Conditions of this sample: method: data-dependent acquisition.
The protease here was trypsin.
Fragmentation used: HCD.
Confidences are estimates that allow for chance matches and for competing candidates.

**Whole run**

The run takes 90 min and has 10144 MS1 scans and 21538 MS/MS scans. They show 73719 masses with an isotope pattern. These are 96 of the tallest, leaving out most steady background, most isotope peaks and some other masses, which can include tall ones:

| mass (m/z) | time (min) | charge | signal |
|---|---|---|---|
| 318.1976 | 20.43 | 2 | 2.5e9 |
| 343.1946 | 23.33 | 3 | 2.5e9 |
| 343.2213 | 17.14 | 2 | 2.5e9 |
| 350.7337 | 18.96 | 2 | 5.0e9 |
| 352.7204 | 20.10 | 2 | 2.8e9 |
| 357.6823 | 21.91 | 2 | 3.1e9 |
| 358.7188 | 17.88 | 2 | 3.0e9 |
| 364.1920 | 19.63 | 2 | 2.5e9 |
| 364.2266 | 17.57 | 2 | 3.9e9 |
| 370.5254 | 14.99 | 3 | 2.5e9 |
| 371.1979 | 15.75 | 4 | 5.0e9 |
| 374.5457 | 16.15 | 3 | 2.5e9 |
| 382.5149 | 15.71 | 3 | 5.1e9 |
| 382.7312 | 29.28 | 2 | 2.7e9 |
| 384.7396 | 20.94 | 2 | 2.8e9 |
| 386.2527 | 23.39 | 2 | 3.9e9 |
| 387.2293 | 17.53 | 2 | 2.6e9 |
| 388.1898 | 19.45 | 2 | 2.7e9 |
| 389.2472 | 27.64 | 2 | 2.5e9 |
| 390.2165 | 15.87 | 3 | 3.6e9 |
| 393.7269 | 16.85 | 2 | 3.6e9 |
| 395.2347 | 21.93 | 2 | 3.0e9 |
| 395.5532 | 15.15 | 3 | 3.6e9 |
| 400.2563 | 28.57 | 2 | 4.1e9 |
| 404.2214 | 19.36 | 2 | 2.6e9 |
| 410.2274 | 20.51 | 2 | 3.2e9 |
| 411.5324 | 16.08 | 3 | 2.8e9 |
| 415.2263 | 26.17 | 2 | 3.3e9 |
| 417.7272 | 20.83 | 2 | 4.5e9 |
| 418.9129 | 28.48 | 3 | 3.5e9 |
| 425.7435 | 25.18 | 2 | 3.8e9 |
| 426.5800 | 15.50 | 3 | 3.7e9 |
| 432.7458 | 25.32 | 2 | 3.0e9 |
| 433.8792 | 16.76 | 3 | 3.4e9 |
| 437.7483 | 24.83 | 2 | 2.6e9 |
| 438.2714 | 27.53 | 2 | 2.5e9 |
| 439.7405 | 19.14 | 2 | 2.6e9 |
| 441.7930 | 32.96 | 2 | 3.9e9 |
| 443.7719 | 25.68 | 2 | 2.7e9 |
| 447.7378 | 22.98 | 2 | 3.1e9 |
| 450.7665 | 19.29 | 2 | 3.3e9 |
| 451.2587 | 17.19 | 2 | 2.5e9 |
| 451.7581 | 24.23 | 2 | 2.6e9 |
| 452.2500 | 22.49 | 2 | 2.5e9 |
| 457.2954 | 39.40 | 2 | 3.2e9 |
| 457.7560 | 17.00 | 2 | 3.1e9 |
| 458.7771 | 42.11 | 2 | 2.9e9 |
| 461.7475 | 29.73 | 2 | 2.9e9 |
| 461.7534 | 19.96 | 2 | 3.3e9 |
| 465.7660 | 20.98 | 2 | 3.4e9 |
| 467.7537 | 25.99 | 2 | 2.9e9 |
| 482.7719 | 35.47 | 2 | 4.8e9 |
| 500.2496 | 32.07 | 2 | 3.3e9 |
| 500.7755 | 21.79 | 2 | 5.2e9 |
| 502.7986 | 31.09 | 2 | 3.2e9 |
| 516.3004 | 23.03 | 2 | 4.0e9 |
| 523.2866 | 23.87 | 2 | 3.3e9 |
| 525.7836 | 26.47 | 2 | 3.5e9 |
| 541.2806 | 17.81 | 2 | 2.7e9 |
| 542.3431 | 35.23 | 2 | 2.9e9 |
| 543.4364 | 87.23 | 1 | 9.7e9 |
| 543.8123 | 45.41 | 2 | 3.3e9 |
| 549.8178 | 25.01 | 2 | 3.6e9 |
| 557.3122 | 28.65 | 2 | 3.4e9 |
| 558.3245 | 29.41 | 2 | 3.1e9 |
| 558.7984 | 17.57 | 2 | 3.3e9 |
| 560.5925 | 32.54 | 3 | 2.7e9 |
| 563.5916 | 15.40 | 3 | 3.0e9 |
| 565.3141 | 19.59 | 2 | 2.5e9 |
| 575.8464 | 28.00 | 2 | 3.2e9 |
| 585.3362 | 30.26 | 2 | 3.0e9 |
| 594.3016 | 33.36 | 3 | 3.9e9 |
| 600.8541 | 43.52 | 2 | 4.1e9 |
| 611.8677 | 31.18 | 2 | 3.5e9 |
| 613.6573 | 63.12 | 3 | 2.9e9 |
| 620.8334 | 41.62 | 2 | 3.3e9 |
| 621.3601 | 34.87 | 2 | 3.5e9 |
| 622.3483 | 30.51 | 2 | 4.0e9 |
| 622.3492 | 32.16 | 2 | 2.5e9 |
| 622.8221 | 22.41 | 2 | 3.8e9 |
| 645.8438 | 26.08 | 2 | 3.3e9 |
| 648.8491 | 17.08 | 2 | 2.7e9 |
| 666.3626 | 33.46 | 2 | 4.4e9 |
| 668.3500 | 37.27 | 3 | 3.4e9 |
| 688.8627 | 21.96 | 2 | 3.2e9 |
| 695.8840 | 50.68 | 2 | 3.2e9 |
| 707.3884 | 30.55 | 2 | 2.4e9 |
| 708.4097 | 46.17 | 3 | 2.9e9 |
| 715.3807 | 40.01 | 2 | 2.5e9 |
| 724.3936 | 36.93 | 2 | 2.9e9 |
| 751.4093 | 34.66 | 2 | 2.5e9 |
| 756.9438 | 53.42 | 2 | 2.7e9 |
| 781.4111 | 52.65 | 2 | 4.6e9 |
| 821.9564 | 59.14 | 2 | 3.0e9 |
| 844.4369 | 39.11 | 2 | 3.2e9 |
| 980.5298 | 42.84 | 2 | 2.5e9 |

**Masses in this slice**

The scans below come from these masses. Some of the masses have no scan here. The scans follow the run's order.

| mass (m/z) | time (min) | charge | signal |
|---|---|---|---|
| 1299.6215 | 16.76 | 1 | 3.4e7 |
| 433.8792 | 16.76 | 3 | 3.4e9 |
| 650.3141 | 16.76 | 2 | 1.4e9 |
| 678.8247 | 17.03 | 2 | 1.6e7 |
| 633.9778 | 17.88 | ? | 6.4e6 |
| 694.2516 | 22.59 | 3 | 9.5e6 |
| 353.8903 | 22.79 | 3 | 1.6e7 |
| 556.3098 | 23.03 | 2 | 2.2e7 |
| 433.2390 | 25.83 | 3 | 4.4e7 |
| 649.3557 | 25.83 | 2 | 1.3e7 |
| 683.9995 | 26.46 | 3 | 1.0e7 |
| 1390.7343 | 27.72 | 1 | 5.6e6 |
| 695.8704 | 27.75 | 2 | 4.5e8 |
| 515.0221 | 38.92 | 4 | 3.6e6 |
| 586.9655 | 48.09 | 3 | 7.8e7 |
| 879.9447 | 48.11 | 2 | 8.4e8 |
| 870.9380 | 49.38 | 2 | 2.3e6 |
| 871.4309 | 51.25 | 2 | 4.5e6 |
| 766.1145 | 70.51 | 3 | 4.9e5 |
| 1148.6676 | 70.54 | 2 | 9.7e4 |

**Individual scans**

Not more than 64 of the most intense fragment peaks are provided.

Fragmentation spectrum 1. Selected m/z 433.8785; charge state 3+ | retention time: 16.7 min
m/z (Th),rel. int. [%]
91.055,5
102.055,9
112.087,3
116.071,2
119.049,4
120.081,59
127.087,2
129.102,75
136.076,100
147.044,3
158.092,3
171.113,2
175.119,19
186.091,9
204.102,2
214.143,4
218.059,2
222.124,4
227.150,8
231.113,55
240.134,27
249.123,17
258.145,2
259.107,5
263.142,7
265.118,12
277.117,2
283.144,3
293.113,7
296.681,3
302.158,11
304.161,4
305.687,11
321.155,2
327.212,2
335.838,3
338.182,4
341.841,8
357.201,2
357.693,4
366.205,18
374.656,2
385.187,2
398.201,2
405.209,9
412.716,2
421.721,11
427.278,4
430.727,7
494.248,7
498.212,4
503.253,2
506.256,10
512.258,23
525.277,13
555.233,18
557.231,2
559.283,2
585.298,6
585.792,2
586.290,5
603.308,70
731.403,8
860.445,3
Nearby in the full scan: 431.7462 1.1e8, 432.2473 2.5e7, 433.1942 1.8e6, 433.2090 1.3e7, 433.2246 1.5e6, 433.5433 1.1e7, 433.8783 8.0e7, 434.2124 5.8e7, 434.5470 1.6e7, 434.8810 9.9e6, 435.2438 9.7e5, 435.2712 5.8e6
Top candidate: EFYEKPTTER - 0.99
Explained peaks: 102.055 a(1) | 112.087 immonium R-NH3 | 120.081 immonium F | 136.076 immonium Y | 158.092 y(1)-NH3 | 175.119 y(1) | 240.134 int EK-H2O | 249.123 a(2) | 258.145 int EK | 259.107 b(2)-H2O | 265.118 int YE-CO | 277.117 b(2) | 293.113 int YE | 302.158 y(5)(2+) | 304.161 y(2) | 341.841 y(8)(3+) | 357.201 y(6)-H2O(2+) | 357.693 y(6)-NH3(2+) | 366.205 y(6)(2+) | 405.209 y(3) | 421.721 y(7)-H2O(2+) | 430.727 y(7)(2+) | 503.253 y(8)-H2O(2+) | 506.256 y(4) | 512.258 y(8)(2+) | 585.298 y(5)-H2O | 585.792 y(9)(2+) | 603.308 y(5) | 731.403 y(6) | 860.445 y(7)

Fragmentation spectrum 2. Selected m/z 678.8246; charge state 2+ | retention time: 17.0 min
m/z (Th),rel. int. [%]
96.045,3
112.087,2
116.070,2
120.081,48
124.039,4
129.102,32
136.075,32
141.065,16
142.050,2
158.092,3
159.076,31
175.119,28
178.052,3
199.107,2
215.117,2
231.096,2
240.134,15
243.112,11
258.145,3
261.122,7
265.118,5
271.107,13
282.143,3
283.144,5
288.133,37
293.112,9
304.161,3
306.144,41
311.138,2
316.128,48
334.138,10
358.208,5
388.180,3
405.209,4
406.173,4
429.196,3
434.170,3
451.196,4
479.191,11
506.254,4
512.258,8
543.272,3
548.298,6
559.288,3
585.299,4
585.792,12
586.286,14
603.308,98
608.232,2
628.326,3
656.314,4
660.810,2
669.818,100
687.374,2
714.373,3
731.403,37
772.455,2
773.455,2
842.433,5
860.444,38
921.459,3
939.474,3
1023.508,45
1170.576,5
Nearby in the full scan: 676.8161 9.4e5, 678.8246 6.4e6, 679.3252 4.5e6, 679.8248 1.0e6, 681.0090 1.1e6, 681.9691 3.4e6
Top candidate: [Carbamidomethyl]-EFYEKPTTER - 0.45 or E[Carbamidomethyl]FYEKPTTER - 0.40
Explained peaks for the first candidate: 112.087 immonium R-NH3 | 120.081 immonium F | 136.075 immonium Y | 158.092 y(1)-NH3 | 159.076 a(1) | 175.119 y(1) | 199.107 int PT | 231.096 int TE | 240.134 int EK-H2O | 258.145 int EK | 265.118 int YE-CO | 283.144 int FY-CO | 293.112 int YE | 304.161 y(2) | 306.144 a(2) | 311.138 int FY | 316.128 b(2)-H2O | 334.138 b(2) | 388.180 y(3)-NH3 | 405.209 y(3) | 429.196 int PTTE | 479.191 b(3)-H2O | 506.254 y(4) | 512.258 y(8)(2+) | 585.299 y(5)-H2O | 585.792 y(9)(2+) | 586.286 y(5)-NH3 | 603.308 y(5) | 608.232 b(4)-H2O | 669.818 p-H2O(2+) | 714.373 y(6)-NH3 | 731.403 y(6) | 842.433 y(7)-H2O | 860.444 y(7) | 1023.508 y(8) | 1170.576 y(9)

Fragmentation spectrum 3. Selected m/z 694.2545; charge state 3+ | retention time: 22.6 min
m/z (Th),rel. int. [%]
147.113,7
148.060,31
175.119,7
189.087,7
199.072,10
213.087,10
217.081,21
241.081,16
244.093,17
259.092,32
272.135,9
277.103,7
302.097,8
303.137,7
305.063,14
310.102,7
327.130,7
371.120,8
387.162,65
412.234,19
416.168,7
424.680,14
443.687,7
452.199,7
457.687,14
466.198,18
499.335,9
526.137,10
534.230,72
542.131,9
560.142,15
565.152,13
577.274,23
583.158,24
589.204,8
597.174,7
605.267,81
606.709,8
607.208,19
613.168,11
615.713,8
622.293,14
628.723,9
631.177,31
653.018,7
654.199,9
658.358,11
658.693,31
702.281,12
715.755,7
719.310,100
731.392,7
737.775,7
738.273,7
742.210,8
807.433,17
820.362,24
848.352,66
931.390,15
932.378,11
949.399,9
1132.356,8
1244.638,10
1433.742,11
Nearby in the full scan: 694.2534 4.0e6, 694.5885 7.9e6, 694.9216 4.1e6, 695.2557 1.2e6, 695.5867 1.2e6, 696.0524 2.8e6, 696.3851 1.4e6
Top candidate: RDDFANETADDSDAGDSEE and a sodium ion in place of a proton (+21.982 Da), position not fixed by the fragments - 0.90
Explained peaks: 148.060 y(1) | 189.087 int SE-CO | 199.072 int SE-H2O | 217.081 int SE | 244.093 int NE | 259.092 y(2)-H2O | 272.135 b(2) | 277.103 y(2) | 302.097 int ADD | 303.137 b(5)(2+) | 387.162 b(3) | 416.168 b(7)-NH3(2+) | 424.680 b(7)(2+) | 466.198 b(8)-H2O(2+) | 534.230 b(4) | 577.274 a(5) | 589.204 y(6)-H2O | 605.267 b(5) | 702.281 b(6)-NH3 | 719.310 b(6) | 737.775 b(13)(2+) | 738.273 b(13)(2+) M+1 | 820.362 a(7) | 848.352 b(7) | 931.390 b(8)-H2O | 932.378 b(8)-NH3 | 949.399 b(8) | 1132.356 y(11)

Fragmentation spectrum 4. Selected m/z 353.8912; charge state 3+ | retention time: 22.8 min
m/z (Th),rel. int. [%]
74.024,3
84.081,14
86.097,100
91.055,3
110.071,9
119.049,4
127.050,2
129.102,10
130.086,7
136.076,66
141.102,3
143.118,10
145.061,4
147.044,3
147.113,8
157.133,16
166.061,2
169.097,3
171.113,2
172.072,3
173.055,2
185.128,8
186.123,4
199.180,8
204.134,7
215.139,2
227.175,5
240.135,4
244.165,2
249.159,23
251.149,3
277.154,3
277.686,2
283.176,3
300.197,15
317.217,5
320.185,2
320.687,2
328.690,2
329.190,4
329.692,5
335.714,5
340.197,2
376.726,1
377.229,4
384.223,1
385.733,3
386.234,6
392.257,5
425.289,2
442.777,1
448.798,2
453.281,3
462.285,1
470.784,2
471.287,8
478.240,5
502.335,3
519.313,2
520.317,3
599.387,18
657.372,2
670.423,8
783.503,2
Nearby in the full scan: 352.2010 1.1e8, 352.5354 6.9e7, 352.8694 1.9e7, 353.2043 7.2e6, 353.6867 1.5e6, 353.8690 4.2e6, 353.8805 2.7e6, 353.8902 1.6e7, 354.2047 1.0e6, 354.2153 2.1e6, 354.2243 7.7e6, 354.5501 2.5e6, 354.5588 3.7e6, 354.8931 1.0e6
Top candidate: YILAPK[Carbamidomethyl]GLK - 0.55 or YILAPK[Carbamidomethyl]GIK - 0.15
Explained peaks for the first candidate: 84.081 immonium K-NH3 | 86.097 immonium L/I | 129.102 y(1)-H2O | 130.086 y(1)-NH3 | 136.076 immonium Y | 141.102 int AP-CO | 143.118 int GL-CO | 147.113 y(1) | 157.133 int LA-CO | 169.097 int AP | 171.113 int GL | 185.128 int LA | 199.180 int IL-CO | 227.175 int IL | 249.159 a(2) | 277.154 b(2) | 283.176 int PK[Carbamidomethyl] | 300.197 y(5)(2+) | 317.217 y(3) | 335.714 y(6)(2+) | 340.197 int PK[Carbamidomethyl]G | 392.257 y(7)(2+) | 448.798 y(8)(2+) | 453.281 int PK[Carbamidomethyl]GL | 502.335 y(4) | 599.387 y(5) | 670.423 y(6) | 783.503 y(7)

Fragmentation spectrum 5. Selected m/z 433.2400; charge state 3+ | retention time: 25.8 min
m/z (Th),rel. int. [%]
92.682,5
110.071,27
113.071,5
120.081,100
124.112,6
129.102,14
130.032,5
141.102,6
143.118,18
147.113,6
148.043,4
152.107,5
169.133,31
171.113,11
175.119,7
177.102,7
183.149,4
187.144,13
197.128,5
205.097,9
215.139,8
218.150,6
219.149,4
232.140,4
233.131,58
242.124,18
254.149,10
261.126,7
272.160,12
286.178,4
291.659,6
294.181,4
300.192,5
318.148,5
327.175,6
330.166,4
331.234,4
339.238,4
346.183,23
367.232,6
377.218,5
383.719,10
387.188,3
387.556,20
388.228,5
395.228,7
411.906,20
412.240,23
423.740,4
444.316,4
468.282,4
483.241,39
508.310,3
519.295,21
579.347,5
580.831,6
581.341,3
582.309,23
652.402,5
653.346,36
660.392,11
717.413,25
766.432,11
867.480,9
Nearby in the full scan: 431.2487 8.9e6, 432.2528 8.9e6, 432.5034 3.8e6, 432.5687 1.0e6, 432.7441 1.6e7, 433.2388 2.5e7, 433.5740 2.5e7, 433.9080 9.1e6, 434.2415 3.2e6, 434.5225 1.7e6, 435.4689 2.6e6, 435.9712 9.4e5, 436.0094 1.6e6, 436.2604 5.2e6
Top candidate: M[Oxidation]IGLTIAVHNGR - 0.99
Explained peaks: 110.071 immonium H | 175.119 y(1) | 197.128 b(2)-CH4SO | 232.140 y(2) | 233.131 a(2) | 242.124 y(4)(2+) | 254.149 b(3)-CH4SO | 261.126 b(2) | 272.160 int GLT | 286.178 int TIA | 291.659 y(5)(2+) | 318.148 b(3) | 327.175 y(6)(2+) | 346.183 y(3) | 367.232 b(4)-CH4SO | 383.719 y(7)(2+) | 411.906 p-CH4SO(3+) | 412.240 p-CH4SO(3+) M+1 | 468.282 b(5)-CH4SO | 483.241 y(4) | 519.295 y(10)(2+) | 582.309 y(5) | 652.402 b(7)-CH4SO | 653.346 y(6) | 766.432 y(7) | 867.480 y(8)

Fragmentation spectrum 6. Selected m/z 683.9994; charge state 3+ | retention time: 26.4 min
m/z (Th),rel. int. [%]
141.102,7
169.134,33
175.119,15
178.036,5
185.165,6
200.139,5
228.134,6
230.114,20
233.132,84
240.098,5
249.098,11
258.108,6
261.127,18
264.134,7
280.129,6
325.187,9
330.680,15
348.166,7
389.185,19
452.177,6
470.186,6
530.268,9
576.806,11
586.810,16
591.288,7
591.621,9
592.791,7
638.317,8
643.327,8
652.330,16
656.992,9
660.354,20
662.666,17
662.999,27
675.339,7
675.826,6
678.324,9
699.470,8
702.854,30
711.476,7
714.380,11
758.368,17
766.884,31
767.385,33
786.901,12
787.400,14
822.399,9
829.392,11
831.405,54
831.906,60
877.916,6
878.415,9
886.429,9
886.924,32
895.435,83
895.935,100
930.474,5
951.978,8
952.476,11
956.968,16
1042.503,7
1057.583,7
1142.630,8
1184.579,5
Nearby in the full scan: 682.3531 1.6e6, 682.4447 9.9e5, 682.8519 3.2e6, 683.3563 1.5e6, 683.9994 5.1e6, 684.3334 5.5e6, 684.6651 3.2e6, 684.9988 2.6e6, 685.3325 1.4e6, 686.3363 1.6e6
Top candidate: M[Oxidation]IQEQTMLNVADNSGARR - 0.99
Explained peaks: 175.119 y(1) | 200.139 int LN-CO | 228.134 int LN | 230.114 int QT | 233.132 a(2) | 240.098 int QE-H2O | 258.108 int QE | 261.127 b(2) | 325.187 b(3)-CH4SO | 330.680 y(6)(2+) | 389.185 b(3) | 530.268 y(10)(2+) | 586.810 y(11)(2+) | 643.327 y(6)-NH3 | 652.330 y(12)(2+) | 660.354 y(6) | 662.666 p-CH4SO(3+) | 662.999 p-CH4SO(3+) M+1 | 678.324 p-NH3(3+) | 702.854 y(13)(2+) | 766.884 y(14)(2+) | 767.385 y(14)(2+) M+1 | 822.399 y(15)-H2O(2+) | 829.392 y(8)-NH3 | 831.405 y(15)(2+) | 831.906 y(15)(2+) M+1 | 886.429 y(16)-H2O(2+) | 886.924 y(16)-NH3(2+) | 895.435 y(16)(2+) | 895.935 y(16)(2+) M+1 | 951.978 y(17)(2+) | 952.476 y(17)(2+) M+1 | 1042.503 y(10)-NH3

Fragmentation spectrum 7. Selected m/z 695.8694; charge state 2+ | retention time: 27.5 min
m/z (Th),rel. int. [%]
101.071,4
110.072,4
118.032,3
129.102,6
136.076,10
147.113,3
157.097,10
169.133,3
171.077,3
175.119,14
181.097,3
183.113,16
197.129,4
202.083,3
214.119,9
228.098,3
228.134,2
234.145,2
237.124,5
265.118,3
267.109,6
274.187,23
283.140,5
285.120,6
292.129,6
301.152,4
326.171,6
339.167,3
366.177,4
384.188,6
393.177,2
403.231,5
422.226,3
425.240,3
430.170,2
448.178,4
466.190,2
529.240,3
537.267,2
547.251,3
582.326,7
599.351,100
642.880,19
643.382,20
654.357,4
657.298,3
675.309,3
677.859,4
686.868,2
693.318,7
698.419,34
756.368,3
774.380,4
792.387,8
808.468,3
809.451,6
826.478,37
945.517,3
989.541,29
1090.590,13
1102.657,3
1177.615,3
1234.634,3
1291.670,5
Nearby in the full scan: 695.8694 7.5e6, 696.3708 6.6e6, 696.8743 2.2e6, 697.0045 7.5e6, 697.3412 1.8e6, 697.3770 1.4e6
Top candidate: VGGSTYQVPVEVR - 0.99
Explained peaks: 101.071 immonium Q | 129.102 a(2) | 136.076 immonium Y | 157.097 b(2) | 169.133 int VP-CO | 175.119 y(1) | 197.129 int VP | 202.083 int GGS | 214.119 b(3) | 228.134 int QV | 237.124 int TY-CO | 265.118 int TY | 274.187 y(2) | 283.140 b(4)-H2O | 292.129 int YQ | 301.152 b(4) | 326.171 int PVE | 384.188 b(5)-H2O | 393.177 int TYQ | 403.231 y(3) | 425.240 int VPVE | 547.251 b(6)-H2O | 582.326 y(5)-NH3 | 599.351 y(5) | 675.309 b(7)-H2O | 686.868 p-H2O(2+) | 693.318 b(7) | 698.419 y(6) | 774.380 b(8)-H2O | 792.387 b(8) | 808.468 y(7)-H2O | 809.451 y(7)-NH3 | 826.478 y(7) | 989.541 y(8) | 1090.590 y(9) | 1177.615 y(10) | 1234.634 y(11) | 1291.670 y(12)

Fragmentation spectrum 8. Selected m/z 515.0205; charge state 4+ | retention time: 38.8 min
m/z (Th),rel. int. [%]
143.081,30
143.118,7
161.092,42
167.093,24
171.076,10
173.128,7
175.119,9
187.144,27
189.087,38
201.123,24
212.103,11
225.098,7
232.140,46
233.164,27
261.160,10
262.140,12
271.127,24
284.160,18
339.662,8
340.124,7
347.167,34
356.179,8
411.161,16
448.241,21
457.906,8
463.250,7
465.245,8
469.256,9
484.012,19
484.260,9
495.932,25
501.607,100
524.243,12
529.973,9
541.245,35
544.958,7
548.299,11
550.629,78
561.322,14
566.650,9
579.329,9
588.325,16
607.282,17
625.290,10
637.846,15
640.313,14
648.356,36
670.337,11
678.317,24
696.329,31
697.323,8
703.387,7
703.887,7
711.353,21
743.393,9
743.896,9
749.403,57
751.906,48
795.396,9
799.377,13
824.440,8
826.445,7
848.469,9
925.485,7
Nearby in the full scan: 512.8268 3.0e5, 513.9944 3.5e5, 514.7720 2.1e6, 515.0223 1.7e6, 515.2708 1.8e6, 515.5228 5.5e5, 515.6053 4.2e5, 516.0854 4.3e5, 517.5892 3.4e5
Top candidate: MTHRLHADAVTLH[Carbamidomethyl]RDAR - 0.25 or MTHRLHADAVTLHRD[Carbamidomethyl]AR - 0.10
Explained peaks for the first candidate: 175.119 y(1) | 356.179 y(5)(2+) | 463.250 y(7)(2+) | 548.299 y(9)(2+) | 711.353 y(5) | 824.440 y(6) | 925.485 y(7)

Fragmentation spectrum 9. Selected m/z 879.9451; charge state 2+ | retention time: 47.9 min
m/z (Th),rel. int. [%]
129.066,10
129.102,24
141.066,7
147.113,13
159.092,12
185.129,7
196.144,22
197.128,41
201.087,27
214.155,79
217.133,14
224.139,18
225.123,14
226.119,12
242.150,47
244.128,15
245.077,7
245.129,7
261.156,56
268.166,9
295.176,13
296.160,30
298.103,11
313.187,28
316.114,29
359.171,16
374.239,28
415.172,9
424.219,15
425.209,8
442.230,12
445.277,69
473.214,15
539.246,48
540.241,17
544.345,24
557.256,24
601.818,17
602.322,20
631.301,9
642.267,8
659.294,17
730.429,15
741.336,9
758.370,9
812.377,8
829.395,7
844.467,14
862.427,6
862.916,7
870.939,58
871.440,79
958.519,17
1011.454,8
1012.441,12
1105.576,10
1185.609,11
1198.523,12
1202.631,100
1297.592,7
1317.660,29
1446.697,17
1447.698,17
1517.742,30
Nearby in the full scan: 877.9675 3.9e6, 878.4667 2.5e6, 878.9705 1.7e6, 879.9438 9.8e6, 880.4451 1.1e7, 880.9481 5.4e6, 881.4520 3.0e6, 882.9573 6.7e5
Top candidate: QLAEDPFNNWVALNK - 0.99
Explained peaks: 129.102 y(1)-H2O | 147.113 y(1) | 159.092 immonium W | 185.129 int LA | 201.087 int AE | 214.155 a(2) | 217.133 int PF-CO | 224.139 b(2)-H2O | 225.123 b(2)-NH3 | 242.150 b(2) | 244.128 y(2)-NH3 | 245.077 int ED | 245.129 int PF | 261.156 y(2) | 295.176 b(3)-H2O | 296.160 b(3)-NH3 | 298.103 int AED-H2O | 313.187 b(3) | 316.114 int AED | 359.171 int PFN | 374.239 y(3) | 415.172 int NNW | 424.219 b(4)-H2O | 442.230 b(4) | 445.277 y(4) | 473.214 int PFNN | 539.246 b(5)-H2O | 544.345 y(5) | 557.256 b(5) | 601.818 y(10)(2+) | 602.322 y(10)(2+) M+1 | 659.294 int PFNNW | 730.429 y(6) | 844.467 y(7) | 870.939 p-H2O(2+) | 871.440 p-H2O(2+) M+1 | 1011.454 b(9)-H2O | 1012.441 b(9)-NH3 | 1105.576 y(9) | 1185.609 y(10)-NH3 | 1198.523 b(10)-NH3 | 1202.631 y(10) | 1297.592 b(11)-NH3 | 1317.660 y(11) | 1446.697 y(12) | 1447.698 y(12) M+1 | 1517.742 y(13)

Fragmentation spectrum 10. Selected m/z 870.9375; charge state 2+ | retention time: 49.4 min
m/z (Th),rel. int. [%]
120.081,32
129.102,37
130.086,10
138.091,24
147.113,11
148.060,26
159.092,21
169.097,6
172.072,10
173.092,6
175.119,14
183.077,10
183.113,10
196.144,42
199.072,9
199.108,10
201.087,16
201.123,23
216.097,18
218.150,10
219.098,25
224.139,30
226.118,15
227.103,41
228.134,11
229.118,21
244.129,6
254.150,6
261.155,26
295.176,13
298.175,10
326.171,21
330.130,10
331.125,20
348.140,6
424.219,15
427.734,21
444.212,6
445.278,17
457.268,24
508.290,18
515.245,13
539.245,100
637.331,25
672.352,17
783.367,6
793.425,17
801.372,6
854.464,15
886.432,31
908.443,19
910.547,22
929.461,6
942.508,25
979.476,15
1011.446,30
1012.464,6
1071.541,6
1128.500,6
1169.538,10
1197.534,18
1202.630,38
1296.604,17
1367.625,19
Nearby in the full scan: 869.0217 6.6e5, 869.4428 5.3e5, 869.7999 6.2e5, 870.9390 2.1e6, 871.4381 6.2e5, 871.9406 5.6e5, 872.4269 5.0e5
Against scan 9, the neutral mass is about 18.02 Da lighter. Shared peaks include that scan's y(1), y(2), y(4) and y(10). Shifted by that mass: that scan's b(5) to 539.245.
Top candidate: QLAED[Dehydrated]PFNNWVALNK - 0.55 or QLAE[Dehydrated]DPFNNWVALNK - 0.30
Explained peaks for the first candidate: 120.081 immonium F | 129.102 y(1)-H2O | 130.086 y(1)-NH3 | 147.113 y(1) | 159.092 immonium W | 224.139 b(2)-H2O | 244.129 y(2)-NH3 | 261.155 y(2) | 295.176 b(3)-H2O | 424.219 b(4)-H2O | 445.278 y(4) | 539.245 b(5) | 783.367 b(7) | 1011.446 b(9) | 1169.538 a(10) | 1197.534 b(10) | 1202.630 y(10) | 1296.604 b(11) | 1367.625 b(12)

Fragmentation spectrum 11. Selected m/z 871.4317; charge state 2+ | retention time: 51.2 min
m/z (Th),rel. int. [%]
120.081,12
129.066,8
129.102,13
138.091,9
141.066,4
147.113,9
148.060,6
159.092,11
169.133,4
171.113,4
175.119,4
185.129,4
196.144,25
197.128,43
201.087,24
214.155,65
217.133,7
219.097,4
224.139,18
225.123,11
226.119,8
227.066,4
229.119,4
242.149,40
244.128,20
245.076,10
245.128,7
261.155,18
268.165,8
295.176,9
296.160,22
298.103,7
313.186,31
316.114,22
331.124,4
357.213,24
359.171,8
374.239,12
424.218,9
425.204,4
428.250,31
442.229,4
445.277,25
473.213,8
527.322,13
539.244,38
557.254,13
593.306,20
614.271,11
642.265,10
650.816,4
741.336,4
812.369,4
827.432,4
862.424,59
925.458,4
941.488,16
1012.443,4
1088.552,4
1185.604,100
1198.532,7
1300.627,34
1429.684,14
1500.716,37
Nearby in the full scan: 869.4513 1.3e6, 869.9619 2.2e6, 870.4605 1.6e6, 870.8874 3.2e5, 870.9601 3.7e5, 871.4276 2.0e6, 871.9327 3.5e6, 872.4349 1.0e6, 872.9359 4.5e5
Top candidate: QLAEDPFNNWVALN[Ammonia-loss]K - 0.35 or QLAEDPFNN[Ammonia-loss]WVALNK - 0.10
Explained peaks for the first candidate: 120.081 immonium F | 129.102 y(1)-H2O | 147.113 y(1) | 159.092 immonium W | 171.113 int VA | 185.129 int LA | 201.087 int AE | 214.155 a(2) | 217.133 int PF-CO | 224.139 b(2)-H2O | 225.123 b(2)-NH3 | 226.119 y(2)-H2O | 227.066 int ED-H2O | 242.149 b(2) | 244.128 y(2) | 245.076 int ED | 245.128 int PF | 295.176 b(3)-H2O | 296.160 b(3)-NH3 | 298.103 int AED-H2O | 313.186 b(3) | 316.114 int AED | 357.213 y(3) | 359.171 int PFN | 424.218 b(4)-H2O | 425.204 b(4)-NH3 | 428.250 y(4) | 442.229 b(4) | 473.213 int PFNN | 527.322 y(5) | 539.244 b(5)-H2O | 557.254 b(5) | 593.306 y(10)(2+) | 650.816 y(11)(2+) | 827.432 y(7) | 862.424 p-H2O(2+) | 941.488 y(8) | 1012.443 b(9)-NH3 | 1088.552 y(9) | 1185.604 y(10) | 1198.532 b(10)-NH3 | 1300.627 y(11) | 1429.684 y(12) | 1500.716 y(13)

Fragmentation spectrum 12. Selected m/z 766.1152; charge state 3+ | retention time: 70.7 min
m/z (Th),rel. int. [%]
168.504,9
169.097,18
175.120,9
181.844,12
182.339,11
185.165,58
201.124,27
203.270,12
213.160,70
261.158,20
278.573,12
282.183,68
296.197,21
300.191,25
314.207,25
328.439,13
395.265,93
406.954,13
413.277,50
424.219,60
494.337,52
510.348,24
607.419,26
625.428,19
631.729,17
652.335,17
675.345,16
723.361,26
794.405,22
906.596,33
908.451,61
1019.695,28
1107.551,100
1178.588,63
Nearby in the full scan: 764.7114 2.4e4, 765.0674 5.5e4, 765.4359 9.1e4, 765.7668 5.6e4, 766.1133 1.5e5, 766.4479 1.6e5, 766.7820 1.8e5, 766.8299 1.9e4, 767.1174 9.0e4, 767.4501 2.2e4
Top candidate: VLSLLVPALLVAGAANAAEVYNK - 0.99
Explained peaks: 169.097 int PA | 185.165 a(2) | 201.124 int LS | 213.160 b(2) | 261.158 y(2) | 282.183 b(3)-H2O | 296.197 int LSL-H2O | 300.191 b(3) | 314.207 int LSL | 395.265 b(4)-H2O | 413.277 b(4) | 424.219 y(3) | 494.337 int PALLV | 607.419 b(6)-H2O | 625.428 b(6) | 652.335 y(5) | 723.361 y(6) | 794.405 y(7) | 906.596 b(9) | 908.451 y(8) | 1019.695 b(10) | 1107.551 y(11) | 1178.588 y(12)

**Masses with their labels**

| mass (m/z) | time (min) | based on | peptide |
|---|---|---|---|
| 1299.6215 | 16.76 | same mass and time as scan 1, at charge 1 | EFYEKPTTER |
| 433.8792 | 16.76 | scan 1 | EFYEKPTTER |
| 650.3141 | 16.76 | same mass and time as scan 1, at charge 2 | EFYEKPTTER |
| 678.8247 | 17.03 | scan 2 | [Carbamidomethyl]-EFYEKPTTER (site uncertain) |
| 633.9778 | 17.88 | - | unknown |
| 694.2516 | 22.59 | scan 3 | RDDFANETADDSDAGDSEE and a sodium ion in place of a proton (+21.982 Da), position not fixed by the fragments |
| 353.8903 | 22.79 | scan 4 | YILAPK[Carbamidomethyl]GLK (uncertain) |
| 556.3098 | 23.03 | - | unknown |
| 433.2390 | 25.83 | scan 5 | M[Oxidation]IGLTIAVHNGR |
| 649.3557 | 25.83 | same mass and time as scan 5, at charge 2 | M[Oxidation]IGLTIAVHNGR |
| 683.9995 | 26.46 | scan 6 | M[Oxidation]IQEQTMLNVADNSGARR |
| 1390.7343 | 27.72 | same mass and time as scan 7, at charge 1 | VGGSTYQVPVEVR |
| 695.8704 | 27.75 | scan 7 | VGGSTYQVPVEVR |
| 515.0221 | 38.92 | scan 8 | MTHRLHADAVTLH[Carbamidomethyl]RDAR (only a guess) |
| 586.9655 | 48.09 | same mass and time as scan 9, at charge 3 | QLAEDPFNNWVALNK |
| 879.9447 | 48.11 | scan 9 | QLAEDPFNNWVALNK |
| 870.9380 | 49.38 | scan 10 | QLAED[Dehydrated]PFNNWVALNK (site uncertain) |
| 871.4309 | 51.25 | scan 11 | QLAEDPFNNWVALN[Ammonia-loss]K (only a guess) |
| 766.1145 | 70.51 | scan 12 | VLSLLVPALLVAGAANAAEVYNK |
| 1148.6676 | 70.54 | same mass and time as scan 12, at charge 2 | VLSLLVPALLVAGAANAAEVYNK |